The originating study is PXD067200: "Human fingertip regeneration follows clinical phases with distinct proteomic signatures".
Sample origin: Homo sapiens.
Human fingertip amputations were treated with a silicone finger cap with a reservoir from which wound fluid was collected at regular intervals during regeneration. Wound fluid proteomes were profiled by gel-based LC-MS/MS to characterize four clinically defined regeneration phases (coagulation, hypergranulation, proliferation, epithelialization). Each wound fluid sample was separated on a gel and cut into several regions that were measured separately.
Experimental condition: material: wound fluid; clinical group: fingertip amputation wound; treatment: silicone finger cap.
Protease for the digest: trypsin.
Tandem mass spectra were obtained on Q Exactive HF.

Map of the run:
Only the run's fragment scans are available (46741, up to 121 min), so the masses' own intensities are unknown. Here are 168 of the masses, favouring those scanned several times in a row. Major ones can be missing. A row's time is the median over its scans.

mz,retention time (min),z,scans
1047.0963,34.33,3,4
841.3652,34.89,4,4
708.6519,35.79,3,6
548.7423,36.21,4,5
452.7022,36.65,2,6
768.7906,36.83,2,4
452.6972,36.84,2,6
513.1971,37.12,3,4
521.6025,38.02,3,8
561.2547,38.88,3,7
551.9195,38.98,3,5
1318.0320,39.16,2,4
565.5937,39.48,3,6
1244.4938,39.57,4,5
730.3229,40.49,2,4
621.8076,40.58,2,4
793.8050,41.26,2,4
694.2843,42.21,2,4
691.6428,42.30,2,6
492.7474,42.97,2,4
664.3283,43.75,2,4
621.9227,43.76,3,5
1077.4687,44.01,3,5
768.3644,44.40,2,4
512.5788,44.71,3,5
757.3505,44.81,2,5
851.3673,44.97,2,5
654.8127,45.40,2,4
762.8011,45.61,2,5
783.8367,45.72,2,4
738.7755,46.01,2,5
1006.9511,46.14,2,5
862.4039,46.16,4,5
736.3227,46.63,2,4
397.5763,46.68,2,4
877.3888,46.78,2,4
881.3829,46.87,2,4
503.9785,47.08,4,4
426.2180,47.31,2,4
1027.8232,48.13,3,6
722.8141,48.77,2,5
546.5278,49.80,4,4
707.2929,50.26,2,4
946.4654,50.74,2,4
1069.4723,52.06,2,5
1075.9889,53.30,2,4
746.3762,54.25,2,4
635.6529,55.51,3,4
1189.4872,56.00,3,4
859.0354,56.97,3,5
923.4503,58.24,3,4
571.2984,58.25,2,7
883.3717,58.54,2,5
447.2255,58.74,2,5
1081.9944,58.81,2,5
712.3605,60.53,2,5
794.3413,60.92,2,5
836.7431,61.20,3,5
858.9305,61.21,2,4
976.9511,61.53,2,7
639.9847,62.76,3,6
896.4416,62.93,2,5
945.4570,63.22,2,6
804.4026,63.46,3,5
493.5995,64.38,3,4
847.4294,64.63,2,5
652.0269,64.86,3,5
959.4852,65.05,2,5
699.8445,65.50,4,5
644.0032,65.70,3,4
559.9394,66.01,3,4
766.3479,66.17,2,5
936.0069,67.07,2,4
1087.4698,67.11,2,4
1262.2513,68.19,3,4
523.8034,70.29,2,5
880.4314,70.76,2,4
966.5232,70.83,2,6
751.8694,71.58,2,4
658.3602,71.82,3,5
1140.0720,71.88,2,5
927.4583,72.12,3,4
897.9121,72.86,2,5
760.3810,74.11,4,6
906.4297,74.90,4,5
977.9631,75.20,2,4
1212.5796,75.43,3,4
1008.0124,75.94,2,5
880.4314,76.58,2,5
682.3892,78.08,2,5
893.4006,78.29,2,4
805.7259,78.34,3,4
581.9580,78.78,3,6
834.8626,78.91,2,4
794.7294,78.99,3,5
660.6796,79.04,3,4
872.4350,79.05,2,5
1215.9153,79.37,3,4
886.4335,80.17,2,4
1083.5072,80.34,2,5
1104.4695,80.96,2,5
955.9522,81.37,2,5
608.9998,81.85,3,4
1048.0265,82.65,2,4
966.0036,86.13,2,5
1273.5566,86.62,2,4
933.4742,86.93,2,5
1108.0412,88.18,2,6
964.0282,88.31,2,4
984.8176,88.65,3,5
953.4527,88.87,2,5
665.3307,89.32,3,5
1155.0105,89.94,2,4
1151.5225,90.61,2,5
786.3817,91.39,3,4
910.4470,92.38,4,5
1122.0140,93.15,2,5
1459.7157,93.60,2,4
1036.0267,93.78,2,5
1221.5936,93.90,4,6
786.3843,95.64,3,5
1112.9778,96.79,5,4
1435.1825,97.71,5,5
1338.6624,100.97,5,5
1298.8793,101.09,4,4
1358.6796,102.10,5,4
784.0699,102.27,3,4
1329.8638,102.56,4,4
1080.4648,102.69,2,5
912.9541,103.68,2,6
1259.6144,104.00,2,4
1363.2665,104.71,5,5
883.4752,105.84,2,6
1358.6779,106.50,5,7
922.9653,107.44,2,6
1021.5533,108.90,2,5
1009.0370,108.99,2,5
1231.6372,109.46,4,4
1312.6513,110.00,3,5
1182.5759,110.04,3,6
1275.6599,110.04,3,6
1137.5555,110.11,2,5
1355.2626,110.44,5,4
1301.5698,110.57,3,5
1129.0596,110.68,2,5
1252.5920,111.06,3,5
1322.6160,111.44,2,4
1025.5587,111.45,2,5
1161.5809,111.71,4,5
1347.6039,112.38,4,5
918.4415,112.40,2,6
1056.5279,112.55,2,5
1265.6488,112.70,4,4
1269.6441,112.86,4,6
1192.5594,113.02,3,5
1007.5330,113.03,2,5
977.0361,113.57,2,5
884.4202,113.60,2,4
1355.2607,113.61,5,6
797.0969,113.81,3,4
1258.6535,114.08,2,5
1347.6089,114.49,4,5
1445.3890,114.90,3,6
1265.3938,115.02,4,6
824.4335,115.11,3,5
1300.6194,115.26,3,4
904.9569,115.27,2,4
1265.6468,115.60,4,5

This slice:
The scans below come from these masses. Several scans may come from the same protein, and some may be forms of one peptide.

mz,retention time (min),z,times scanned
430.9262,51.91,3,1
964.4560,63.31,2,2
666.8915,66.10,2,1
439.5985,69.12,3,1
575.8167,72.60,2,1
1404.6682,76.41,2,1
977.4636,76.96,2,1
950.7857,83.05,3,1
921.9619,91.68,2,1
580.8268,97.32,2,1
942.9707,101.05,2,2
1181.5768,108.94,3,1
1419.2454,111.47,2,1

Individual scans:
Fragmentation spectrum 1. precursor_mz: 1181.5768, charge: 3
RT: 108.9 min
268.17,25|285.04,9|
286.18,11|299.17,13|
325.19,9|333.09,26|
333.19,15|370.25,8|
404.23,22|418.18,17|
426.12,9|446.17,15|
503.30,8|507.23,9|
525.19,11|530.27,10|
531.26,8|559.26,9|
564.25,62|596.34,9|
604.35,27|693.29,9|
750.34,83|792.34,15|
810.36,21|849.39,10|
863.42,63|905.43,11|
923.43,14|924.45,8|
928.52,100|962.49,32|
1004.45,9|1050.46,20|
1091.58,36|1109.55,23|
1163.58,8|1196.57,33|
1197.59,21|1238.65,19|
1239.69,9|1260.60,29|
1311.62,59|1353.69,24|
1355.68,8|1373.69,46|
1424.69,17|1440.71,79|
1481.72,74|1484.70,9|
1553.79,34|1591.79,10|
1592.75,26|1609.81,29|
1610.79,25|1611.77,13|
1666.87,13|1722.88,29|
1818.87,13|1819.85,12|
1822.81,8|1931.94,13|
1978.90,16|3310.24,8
Match: KAGIC[Carbamidomethyl]FGDSGGPLIC[Carbamidomethyl]DGIIQGIDSFVIWGC[Carbamidomethyl]ATR with an M+2 precursor (confidence 99%)
Peak annotations: 268.17 -> internal GPL, 299.17 -> internal IQG, 325.19 -> internal GGPL, 333.09 -> internal C[Carbamidomethyl]DG, 370.25 -> b4, 446.17 -> internal IC[Carbamidomethyl]DG, 507.23 -> y4, 530.27 -> b5, 564.25 -> y5, 750.34 -> y6, 849.39 -> b8, 863.42 -> y7, 962.49 -> y8, 1050.46 -> b11, 1109.55 -> y9, 1196.57 -> y10, 1197.59 -> y21^2, 1260.60 -> b13, 1311.62 -> y11, 1355.68 -> b14-H2O, 1373.69 -> b14, 1424.69 -> y12, 1481.72 -> y13, 1591.79 -> y14-H2O, 1592.75 -> y14-NH3, 1722.88 -> y15, 1818.87 -> b18, 1931.94 -> b19

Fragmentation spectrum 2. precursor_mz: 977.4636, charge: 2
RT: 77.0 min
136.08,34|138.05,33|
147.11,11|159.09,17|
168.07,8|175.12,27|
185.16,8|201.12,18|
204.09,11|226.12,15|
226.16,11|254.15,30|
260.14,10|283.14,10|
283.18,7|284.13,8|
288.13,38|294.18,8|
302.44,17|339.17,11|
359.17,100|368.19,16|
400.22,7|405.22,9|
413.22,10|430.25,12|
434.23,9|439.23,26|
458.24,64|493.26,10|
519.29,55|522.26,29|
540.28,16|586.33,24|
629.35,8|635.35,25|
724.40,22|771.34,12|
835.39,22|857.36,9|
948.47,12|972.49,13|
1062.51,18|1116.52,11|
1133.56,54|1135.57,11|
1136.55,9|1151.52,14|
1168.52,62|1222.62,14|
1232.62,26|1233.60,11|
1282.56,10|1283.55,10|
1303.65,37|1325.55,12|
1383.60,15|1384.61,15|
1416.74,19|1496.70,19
Match: [Delta:H(2)C(2)]-FNAVLTNPQGDYDTSTGK (confidence 90%)
Peak annotations: 136.08 -> immonium Y, 147.11 -> y1, 260.14 -> a2, 283.14 -> internal PQG, 288.13 -> b2, 359.17 -> b3, 430.25 -> a4, 458.24 -> b4, 493.26 -> y5, 771.34 -> y7, 1168.52 -> y11, 1282.56 -> y12, 1383.60 -> y13, 1384.61 -> y13 13C, 1496.70 -> y14

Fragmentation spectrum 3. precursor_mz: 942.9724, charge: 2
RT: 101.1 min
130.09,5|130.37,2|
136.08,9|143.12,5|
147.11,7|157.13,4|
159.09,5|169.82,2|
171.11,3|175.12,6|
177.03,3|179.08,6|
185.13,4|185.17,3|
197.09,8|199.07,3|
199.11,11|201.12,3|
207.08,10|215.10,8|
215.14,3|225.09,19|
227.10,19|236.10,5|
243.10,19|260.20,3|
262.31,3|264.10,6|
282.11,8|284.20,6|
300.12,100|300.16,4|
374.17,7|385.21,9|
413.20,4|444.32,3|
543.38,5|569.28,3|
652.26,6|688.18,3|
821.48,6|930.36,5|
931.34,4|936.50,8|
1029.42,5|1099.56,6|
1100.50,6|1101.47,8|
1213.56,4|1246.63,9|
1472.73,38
Match: [Acetyl]-EAGIPEFYDYDVALIK (confidence 85%)
Peak annotations: 130.09 -> y1-NH3, 136.08 -> immonium Y, 143.12 -> internal GI-CO, 147.11 -> y1, 157.13 -> internal AL-CO, 171.11 -> internal GI, 185.13 -> internal AL, 199.11 -> internal PE-CO, 215.10 -> a2, 225.09 -> b2-H2O, 227.10 -> internal PE, 243.10 -> b2, 260.20 -> y2, 282.11 -> b3-H2O, 284.20 -> internal VAL, 300.12 -> b3, 374.17 -> internal PEF, 385.21 -> a4, 413.20 -> b4, 444.32 -> y4, 543.38 -> y5, 652.26 -> internal PEFYD, 821.48 -> y7, 936.50 -> y8, 1099.56 -> y9, 1246.63 -> y10, 1472.73 -> y12

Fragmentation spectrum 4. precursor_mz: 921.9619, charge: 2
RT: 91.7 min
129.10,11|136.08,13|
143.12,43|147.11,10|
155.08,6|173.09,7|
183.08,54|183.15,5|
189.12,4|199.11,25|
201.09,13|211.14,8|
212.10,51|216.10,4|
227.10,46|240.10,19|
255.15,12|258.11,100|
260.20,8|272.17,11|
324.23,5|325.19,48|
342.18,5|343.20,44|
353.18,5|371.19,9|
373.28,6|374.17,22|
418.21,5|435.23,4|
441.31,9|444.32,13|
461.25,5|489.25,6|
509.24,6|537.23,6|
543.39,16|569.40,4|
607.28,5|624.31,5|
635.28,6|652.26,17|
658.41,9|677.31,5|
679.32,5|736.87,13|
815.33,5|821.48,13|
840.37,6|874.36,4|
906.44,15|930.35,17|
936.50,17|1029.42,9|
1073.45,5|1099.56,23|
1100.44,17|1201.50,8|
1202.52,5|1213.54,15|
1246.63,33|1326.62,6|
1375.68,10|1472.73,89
Relative to scan 3, the neutral mass is about 42.02 Da lighter. Shared peaks include scan 3's y2, y4, y5, y7, y8, y9, y10 and y12. Moved by the same mass: that scan's b4 to 371.19.
Match: EAGIPEFYDYDVALIK (confidence 99%)
Peak annotations: 129.10 -> y1-H2O, 136.08 -> immonium Y, 147.11 -> y1, 173.09 -> a2, 183.08 -> b2-H2O, 183.15 -> internal IP-CO, 199.11 -> internal PE-CO, 201.09 -> b2, 211.14 -> internal IP, 227.10 -> internal PE, 240.10 -> b3-H2O, 258.11 -> b3, 260.20 -> y2, 343.20 -> a4, 353.18 -> b4-H2O, 371.19 -> b4, 373.28 -> y3, 374.17 -> internal PEF, 444.32 -> y4, 537.23 -> internal PEFY, 543.39 -> y5, 652.26 -> internal PEFYD, 658.41 -> y6, 736.87 -> y12^2, 815.33 -> internal PEFYDY, 821.48 -> y7, 936.50 -> y8, 1099.56 -> y9, 1246.63 -> y10, 1375.68 -> y11, 1472.73 -> y12

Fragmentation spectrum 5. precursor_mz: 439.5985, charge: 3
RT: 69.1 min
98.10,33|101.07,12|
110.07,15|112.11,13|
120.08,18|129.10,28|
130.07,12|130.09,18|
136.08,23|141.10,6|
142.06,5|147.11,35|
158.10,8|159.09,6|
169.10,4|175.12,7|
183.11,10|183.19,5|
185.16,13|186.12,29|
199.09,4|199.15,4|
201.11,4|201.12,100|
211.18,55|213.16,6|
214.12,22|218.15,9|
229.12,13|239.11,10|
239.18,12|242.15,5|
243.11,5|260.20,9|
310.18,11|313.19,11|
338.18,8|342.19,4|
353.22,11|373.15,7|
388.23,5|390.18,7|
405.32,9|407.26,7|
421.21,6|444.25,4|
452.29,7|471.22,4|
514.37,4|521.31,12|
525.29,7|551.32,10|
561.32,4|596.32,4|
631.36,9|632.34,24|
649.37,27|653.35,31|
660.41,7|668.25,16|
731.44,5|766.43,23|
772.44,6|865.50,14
Match: [Delta:H(2)C(2)]-LVNVVLGAHNVR (confidence 85%)
Peak annotations: 110.07 -> immonium H, 112.11 -> a1, 175.12 -> y1, 211.18 -> a2, 239.18 -> b2, 242.15 -> internal LGA, 313.19 -> internal VNV, 353.22 -> b3, 388.23 -> y3, 452.29 -> b4, 525.29 -> y4, 596.32 -> y5, 653.35 -> y6, 766.43 -> y7, 865.50 -> y8

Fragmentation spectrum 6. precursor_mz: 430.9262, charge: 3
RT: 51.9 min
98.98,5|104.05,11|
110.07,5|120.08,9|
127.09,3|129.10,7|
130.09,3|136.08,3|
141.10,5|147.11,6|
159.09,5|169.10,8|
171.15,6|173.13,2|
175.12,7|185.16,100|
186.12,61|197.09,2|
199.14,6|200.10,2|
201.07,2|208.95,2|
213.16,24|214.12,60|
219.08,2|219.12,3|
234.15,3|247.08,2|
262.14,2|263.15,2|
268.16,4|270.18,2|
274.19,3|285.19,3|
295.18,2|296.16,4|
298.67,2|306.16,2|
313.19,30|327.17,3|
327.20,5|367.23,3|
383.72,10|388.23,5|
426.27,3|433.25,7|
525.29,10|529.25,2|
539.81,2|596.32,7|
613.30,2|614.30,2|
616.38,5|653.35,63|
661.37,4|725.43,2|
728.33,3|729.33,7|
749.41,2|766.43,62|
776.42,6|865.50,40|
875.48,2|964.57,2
Compared with scan 5, this peptide measures about 26.02 Da lighter. Recurring here: scan 5's y1, y3, y4, y5, y6, y7 and y8. Moved by the same mass: that scan's b2 to 213.16, b3 to 327.20, b4 to 426.27.
Match: LVNVVLGAHNVR (confidence 99%)
Peak annotations: 110.07 -> immonium H, 171.15 -> internal VV-CO, 175.12 -> y1, 185.16 -> a2, 186.12 -> internal VN-CO, 199.14 -> internal VV, 213.16 -> b2, 214.12 -> internal VN, 263.15 -> y4^2, 270.18 -> internal VLG, 274.19 -> y2, 298.67 -> y5^2, 313.19 -> internal VNV, 327.17 -> y6^2, 327.20 -> b3, 383.72 -> y7^2, 388.23 -> y3, 426.27 -> b4, 433.25 -> y8^2, 525.29 -> y4, 539.81 -> y10^2, 596.32 -> y5, 653.35 -> y6, 749.41 -> y7-NH3, 766.43 -> y7, 865.50 -> y8, 964.57 -> y9

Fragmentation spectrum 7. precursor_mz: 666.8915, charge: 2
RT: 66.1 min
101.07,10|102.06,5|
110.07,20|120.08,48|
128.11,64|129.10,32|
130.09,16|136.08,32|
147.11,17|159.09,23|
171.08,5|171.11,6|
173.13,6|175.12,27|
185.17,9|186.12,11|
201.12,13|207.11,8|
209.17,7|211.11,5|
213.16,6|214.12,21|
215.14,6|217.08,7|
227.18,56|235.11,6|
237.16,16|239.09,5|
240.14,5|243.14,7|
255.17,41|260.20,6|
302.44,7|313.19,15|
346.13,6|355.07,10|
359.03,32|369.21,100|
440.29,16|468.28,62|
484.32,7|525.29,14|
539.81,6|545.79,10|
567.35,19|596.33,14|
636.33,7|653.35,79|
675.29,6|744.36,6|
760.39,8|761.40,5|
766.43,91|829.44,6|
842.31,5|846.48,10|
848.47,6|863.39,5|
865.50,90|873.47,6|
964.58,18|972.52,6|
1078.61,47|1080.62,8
Relative to scan 6, the neutral mass is about 42.01 Da heavier. Recurring here: that scan's y1, y4, y5, y6, y7, y8 and y10^2. Shifted by that mass: that scan's b2 to 255.17, b3 to 369.21, b4 to 468.28.
Match: [Acetyl]-LVNVVLGAHNVR (confidence 85%)
Peak annotations: 110.07 -> immonium H, 128.11 -> a1, 171.11 -> internal LG, 175.12 -> y1, 185.17 -> internal VL-CO, 186.12 -> internal VN-CO, 213.16 -> internal VL, 214.12 -> internal VN, 227.18 -> a2, 237.16 -> b2-H2O, 255.17 -> b2, 313.19 -> internal VNV, 369.21 -> b3, 440.29 -> a4, 468.28 -> b4, 525.29 -> y4, 539.81 -> y10^2, 567.35 -> b5, 596.33 -> y5, 636.33 -> y6-NH3, 653.35 -> y6, 766.43 -> y7, 848.47 -> y8-NH3, 865.50 -> y8, 1078.61 -> y10

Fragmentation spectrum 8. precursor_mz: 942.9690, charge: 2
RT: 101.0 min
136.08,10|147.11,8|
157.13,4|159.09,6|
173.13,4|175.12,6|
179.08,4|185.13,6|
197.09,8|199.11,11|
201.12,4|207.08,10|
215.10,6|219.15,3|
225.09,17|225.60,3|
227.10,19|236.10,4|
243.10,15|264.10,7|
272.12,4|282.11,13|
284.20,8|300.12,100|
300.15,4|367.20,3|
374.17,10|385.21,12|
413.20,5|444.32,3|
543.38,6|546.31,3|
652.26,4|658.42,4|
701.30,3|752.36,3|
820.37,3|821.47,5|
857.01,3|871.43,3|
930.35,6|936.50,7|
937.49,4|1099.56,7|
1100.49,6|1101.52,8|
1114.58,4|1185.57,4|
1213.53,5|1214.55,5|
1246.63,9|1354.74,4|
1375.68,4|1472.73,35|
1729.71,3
The same precursor as scan 3 and at about the same time. Recurring here: scan 3's y1, y4, y5, y7, y8, y9, y10 and y12.
Match: [Acetyl]-EAGIPEFYDYDVALIK (confidence 80%)
Peak annotations: 136.08 -> immonium Y, 147.11 -> y1, 157.13 -> internal AL-CO, 185.13 -> internal AL, 199.11 -> internal PE-CO, 215.10 -> a2, 225.09 -> b2-H2O, 227.10 -> internal PE, 243.10 -> b2, 272.12 -> a3, 282.11 -> b3-H2O, 284.20 -> internal VAL, 300.12 -> b3, 374.17 -> internal PEF, 385.21 -> a4, 413.20 -> b4, 444.32 -> y4, 543.38 -> y5, 652.26 -> internal PEFYD, 658.42 -> y6, 821.47 -> y7, 936.50 -> y8, 1099.56 -> y9, 1246.63 -> y10, 1375.68 -> y11, 1472.73 -> y12

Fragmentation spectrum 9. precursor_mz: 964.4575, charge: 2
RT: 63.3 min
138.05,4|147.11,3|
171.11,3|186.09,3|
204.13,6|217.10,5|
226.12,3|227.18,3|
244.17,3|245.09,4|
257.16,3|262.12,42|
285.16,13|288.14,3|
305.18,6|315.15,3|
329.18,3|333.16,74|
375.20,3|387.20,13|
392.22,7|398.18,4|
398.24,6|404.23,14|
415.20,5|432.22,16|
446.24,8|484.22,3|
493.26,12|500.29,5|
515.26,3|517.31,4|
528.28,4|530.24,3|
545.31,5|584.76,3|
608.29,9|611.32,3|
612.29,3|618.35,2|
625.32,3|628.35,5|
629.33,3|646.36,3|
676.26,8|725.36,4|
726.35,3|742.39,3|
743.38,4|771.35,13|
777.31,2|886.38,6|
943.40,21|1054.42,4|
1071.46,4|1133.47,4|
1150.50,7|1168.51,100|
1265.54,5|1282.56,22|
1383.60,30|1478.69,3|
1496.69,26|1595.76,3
Against scan 2, the neutral mass is about 26.01 Da lighter. Shared peaks include scan 2's y1, y5, y7, y11, y12, y13 and y14. Moved by the same mass: scan 2's b2 to 262.12, b3 to 333.16, b4 to 432.22.
Match: FNAVLTNPQGDYDTSTGK (confidence 99%)
Peak annotations: 147.11 -> y1, 171.11 -> internal AV, 186.09 -> internal NA, 204.13 -> y2, 226.12 -> internal PQ, 245.09 -> b2-NH3, 262.12 -> b2, 285.16 -> internal NAV, 305.18 -> y3, 315.15 -> b3-H2O, 329.18 -> internal LTN, 333.16 -> b3, 392.22 -> y4, 398.24 -> internal NAVL, 404.23 -> a4, 415.20 -> b4-NH3, 432.22 -> b4, 493.26 -> y5, 517.31 -> a5, 528.28 -> b5-NH3, 545.31 -> b5, 584.76 -> y11^2, 608.29 -> y6, 628.35 -> b6-H2O, 629.33 -> b6-NH3, 646.36 -> b6, 676.26 -> internal PQGDYD, 742.39 -> b7-H2O, 743.38 -> b7-NH3, 771.35 -> y7, 886.38 -> y8, 943.40 -> y9, 1054.42 -> y10-NH3, 1071.46 -> y10, 1150.50 -> y11-H2O, 1168.51 -> y11, 1265.54 -> y12-NH3, 1282.56 -> y12, 1383.60 -> y13, 1478.69 -> y14-H2O, 1496.69 -> y14, 1595.76 -> y15

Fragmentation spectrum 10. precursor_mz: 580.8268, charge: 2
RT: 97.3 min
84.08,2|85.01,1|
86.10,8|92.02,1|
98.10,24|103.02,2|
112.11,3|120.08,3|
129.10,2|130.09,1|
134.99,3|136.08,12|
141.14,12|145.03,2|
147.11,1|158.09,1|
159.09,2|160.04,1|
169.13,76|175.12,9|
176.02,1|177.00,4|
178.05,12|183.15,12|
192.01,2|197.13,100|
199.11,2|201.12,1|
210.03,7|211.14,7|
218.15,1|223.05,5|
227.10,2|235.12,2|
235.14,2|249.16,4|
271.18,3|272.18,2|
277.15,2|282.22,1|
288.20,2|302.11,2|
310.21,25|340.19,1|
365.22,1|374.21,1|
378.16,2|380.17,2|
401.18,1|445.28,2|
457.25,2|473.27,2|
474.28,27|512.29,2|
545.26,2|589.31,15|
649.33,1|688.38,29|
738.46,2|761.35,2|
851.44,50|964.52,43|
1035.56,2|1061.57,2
Match: [Delta:H(2)C(2)]-VALYVDWIR (confidence 85%)
Peak annotations: 86.10 -> immonium L/I, 98.10 -> a1, 136.08 -> immonium Y, 158.09 -> y1-NH3, 159.09 -> immonium W, 169.13 -> a2, 175.12 -> y1, 197.13 -> b2, 249.16 -> internal LY-CO, 271.18 -> y2-NH3, 277.15 -> internal LY, 282.22 -> a3, 288.20 -> y2, 302.11 -> internal DW, 310.21 -> b3, 378.16 -> internal YVD, 445.28 -> a4, 457.25 -> y3-NH3, 473.27 -> b4, 474.28 -> y3, 589.31 -> y4, 688.38 -> y5, 851.44 -> y6, 964.52 -> y7, 1035.56 -> y8

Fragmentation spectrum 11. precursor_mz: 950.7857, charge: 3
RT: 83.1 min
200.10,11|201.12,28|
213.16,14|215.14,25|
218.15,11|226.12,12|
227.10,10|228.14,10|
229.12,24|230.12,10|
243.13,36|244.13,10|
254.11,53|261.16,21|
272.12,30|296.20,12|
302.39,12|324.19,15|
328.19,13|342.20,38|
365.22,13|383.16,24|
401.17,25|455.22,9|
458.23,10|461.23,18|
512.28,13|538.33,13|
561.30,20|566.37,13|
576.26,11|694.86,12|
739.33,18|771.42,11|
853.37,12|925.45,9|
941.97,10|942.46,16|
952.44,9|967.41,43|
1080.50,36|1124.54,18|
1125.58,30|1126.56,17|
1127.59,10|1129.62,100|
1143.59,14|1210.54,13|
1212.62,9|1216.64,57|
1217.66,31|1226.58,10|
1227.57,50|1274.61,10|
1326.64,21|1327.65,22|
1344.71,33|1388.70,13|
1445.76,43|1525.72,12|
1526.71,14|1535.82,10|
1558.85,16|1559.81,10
Match: [Acetyl]-TQEPTQQHFSVAQVFLNNYDAENK (confidence 90%)
Peak annotations: 244.13 -> a2, 254.11 -> b2-H2O, 261.16 -> y2, 272.12 -> b2, 383.16 -> b3-H2O, 401.17 -> b3, 455.22 -> internal PTQQ, 461.23 -> y4, 576.26 -> y5, 739.33 -> y6, 853.37 -> y7, 942.46 -> b16^2, 967.41 -> y8, 1080.50 -> y9, 1210.54 -> y10-NH3, 1227.57 -> y10, 1326.64 -> y11, 1327.65 -> y11 13C, 1525.72 -> y13

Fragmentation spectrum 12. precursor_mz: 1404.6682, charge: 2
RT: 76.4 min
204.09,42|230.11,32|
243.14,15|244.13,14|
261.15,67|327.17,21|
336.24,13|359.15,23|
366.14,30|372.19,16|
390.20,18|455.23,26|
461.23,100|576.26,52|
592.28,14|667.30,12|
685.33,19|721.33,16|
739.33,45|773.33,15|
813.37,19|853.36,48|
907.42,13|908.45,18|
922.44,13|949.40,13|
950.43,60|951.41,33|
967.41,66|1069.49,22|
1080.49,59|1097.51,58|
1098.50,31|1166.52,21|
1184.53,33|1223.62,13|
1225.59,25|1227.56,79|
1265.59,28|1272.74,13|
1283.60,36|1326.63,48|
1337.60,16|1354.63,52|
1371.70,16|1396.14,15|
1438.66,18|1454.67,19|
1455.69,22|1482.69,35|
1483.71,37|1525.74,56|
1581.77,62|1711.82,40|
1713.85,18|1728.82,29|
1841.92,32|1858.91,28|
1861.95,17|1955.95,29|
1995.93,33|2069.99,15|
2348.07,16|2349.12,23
Against scan 11, the neutral mass is about 42.01 Da lighter. The peaks in common include that scan's y5, y6, y7, y8, y9, y10, y11 and y13. Shifted by that mass: that scan's b2 to 230.11, b3 to 359.15.
Match: TQEPTQQHFSVAQVFLNNYDAENK (confidence 99%)
Peak annotations: 230.11 -> b2, 243.14 -> y2-H2O, 244.13 -> y2-NH3, 261.15 -> y2, 327.17 -> internal PTQ, 359.15 -> b3, 372.19 -> y3-H2O, 390.20 -> y3, 455.23 -> internal PTQQ, 461.23 -> y4, 576.26 -> y5, 592.28 -> internal PTQQH, 667.30 -> b6-H2O, 739.33 -> y6, 813.37 -> b7, 853.36 -> y7, 922.44 -> a8, 949.40 -> y8-H2O, 950.43 -> b8, 967.41 -> y8, 1080.49 -> y9, 1097.51 -> b9, 1166.52 -> b10-H2O, 1184.53 -> b10, 1225.59 -> y21^2, 1227.56 -> y10, 1265.59 -> b11-H2O, 1283.60 -> b11, 1326.63 -> y11, 1337.60 -> b12-NH3, 1354.63 -> b12, 1396.14 -> prec-NH3^2, 1454.67 -> y12, 1482.69 -> b13, 1525.74 -> y13, 1581.77 -> b14, 1711.82 -> y15, 1728.82 -> b15, 1841.92 -> b16, 1858.91 -> y16, 1955.95 -> b17, 1995.93 -> y17, 2069.99 -> b18, 2348.07 -> b20

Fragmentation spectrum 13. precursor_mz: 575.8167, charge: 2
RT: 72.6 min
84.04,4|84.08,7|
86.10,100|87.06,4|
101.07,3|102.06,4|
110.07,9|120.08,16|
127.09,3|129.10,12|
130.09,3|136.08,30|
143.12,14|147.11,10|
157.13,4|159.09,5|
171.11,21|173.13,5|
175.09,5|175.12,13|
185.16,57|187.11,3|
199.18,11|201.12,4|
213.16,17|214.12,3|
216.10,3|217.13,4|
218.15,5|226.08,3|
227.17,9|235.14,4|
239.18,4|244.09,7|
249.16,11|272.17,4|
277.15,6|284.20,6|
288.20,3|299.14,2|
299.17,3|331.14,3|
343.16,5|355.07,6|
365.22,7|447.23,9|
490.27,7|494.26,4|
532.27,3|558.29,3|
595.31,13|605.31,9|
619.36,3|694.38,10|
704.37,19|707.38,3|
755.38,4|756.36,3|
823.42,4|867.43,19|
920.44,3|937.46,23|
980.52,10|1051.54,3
Match: VALYVDW[Oxidation]IR (confidence 90%)
Peak annotations: 86.10 -> immonium L/I, 136.08 -> immonium Y, 143.12 -> a2, 159.09 -> immonium W, 171.11 -> b2, 175.12 -> y1, 249.16 -> internal LY-CO, 277.15 -> internal LY, 284.20 -> b3, 288.20 -> y2, 490.27 -> y3, 605.31 -> y4, 704.37 -> y5, 867.43 -> y6, 980.52 -> y7

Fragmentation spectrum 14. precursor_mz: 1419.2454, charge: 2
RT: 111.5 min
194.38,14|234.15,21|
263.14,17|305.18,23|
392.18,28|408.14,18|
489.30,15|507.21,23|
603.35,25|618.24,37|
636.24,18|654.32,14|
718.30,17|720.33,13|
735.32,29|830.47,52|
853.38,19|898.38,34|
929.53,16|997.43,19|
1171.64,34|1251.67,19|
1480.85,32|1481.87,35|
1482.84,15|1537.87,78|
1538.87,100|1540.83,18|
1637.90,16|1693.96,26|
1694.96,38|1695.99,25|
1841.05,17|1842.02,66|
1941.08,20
Match: EDYLDVYVFGVGPLVNQVNINALASK (confidence 99%)
Peak annotations: 234.15 -> y2, 263.14 -> internal VY, 305.18 -> y3, 392.18 -> internal DYL, 408.14 -> b3, 489.30 -> y5, 507.21 -> internal DYLD, 603.35 -> y6, 618.24 -> b5-H2O, 636.24 -> b5, 735.32 -> b6, 830.47 -> y8, 898.38 -> b7, 929.53 -> y9, 1171.64 -> y11, 1480.85 -> y14, 1537.87 -> y15, 1538.87 -> y15 13C, 1693.96 -> y17, 1694.96 -> y17 13C, 1841.05 -> y18

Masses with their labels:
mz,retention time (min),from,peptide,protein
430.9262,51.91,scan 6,LVNVVLGAHNVR,PRTN3
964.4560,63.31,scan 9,FNAVLTNPQGDYDTSTGK,C1QC
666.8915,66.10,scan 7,[Acetyl]-LVNVVLGAHNVR,PRTN3
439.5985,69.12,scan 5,[Delta:H(2)C(2)]-LVNVVLGAHNVR,PRTN3
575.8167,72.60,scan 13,VALYVDW[Oxidation]IR,PRTN3
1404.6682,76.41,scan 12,TQEPTQQHFSVAQVFLNNYDAENK,PRTN3
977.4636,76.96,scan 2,[Delta:H(2)C(2)]-FNAVLTNPQGDYDTSTGK,C1QC
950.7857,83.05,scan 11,[Acetyl]-TQEPTQQHFSVAQVFLNNYDAENK,PRTN3
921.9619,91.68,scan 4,EAGIPEFYDYDVALIK,CFB
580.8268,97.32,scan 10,[Delta:H(2)C(2)]-VALYVDWIR,PRTN3
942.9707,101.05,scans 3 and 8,[Acetyl]-EAGIPEFYDYDVALIK,CFB
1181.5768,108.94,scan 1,KAGIC[Carbamidomethyl]FGDSGGPLIC[Carbamidomethyl]DGIIQGIDSFVIWGC[Carbamidomethyl]ATR with an M+2 precursor,PRTN3
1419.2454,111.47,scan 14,EDYLDVYVFGVGPLVNQVNINALASK,CFB

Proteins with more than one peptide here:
- Scans 1, 5, 6, 7, 10, 11, 12 and 13: 4 peptides of Myeloblastin (PRTN3, P24158). These scans cover residues 80-115, 195-227 and 236-244 of its 256 residues.
- Scans 3, 4 and 14: 2 peptides of Complement factor B (CFB, P00751). These scans cover residues 420-445 and 566-581 of its 764 residues. Scan 8 may belong here too.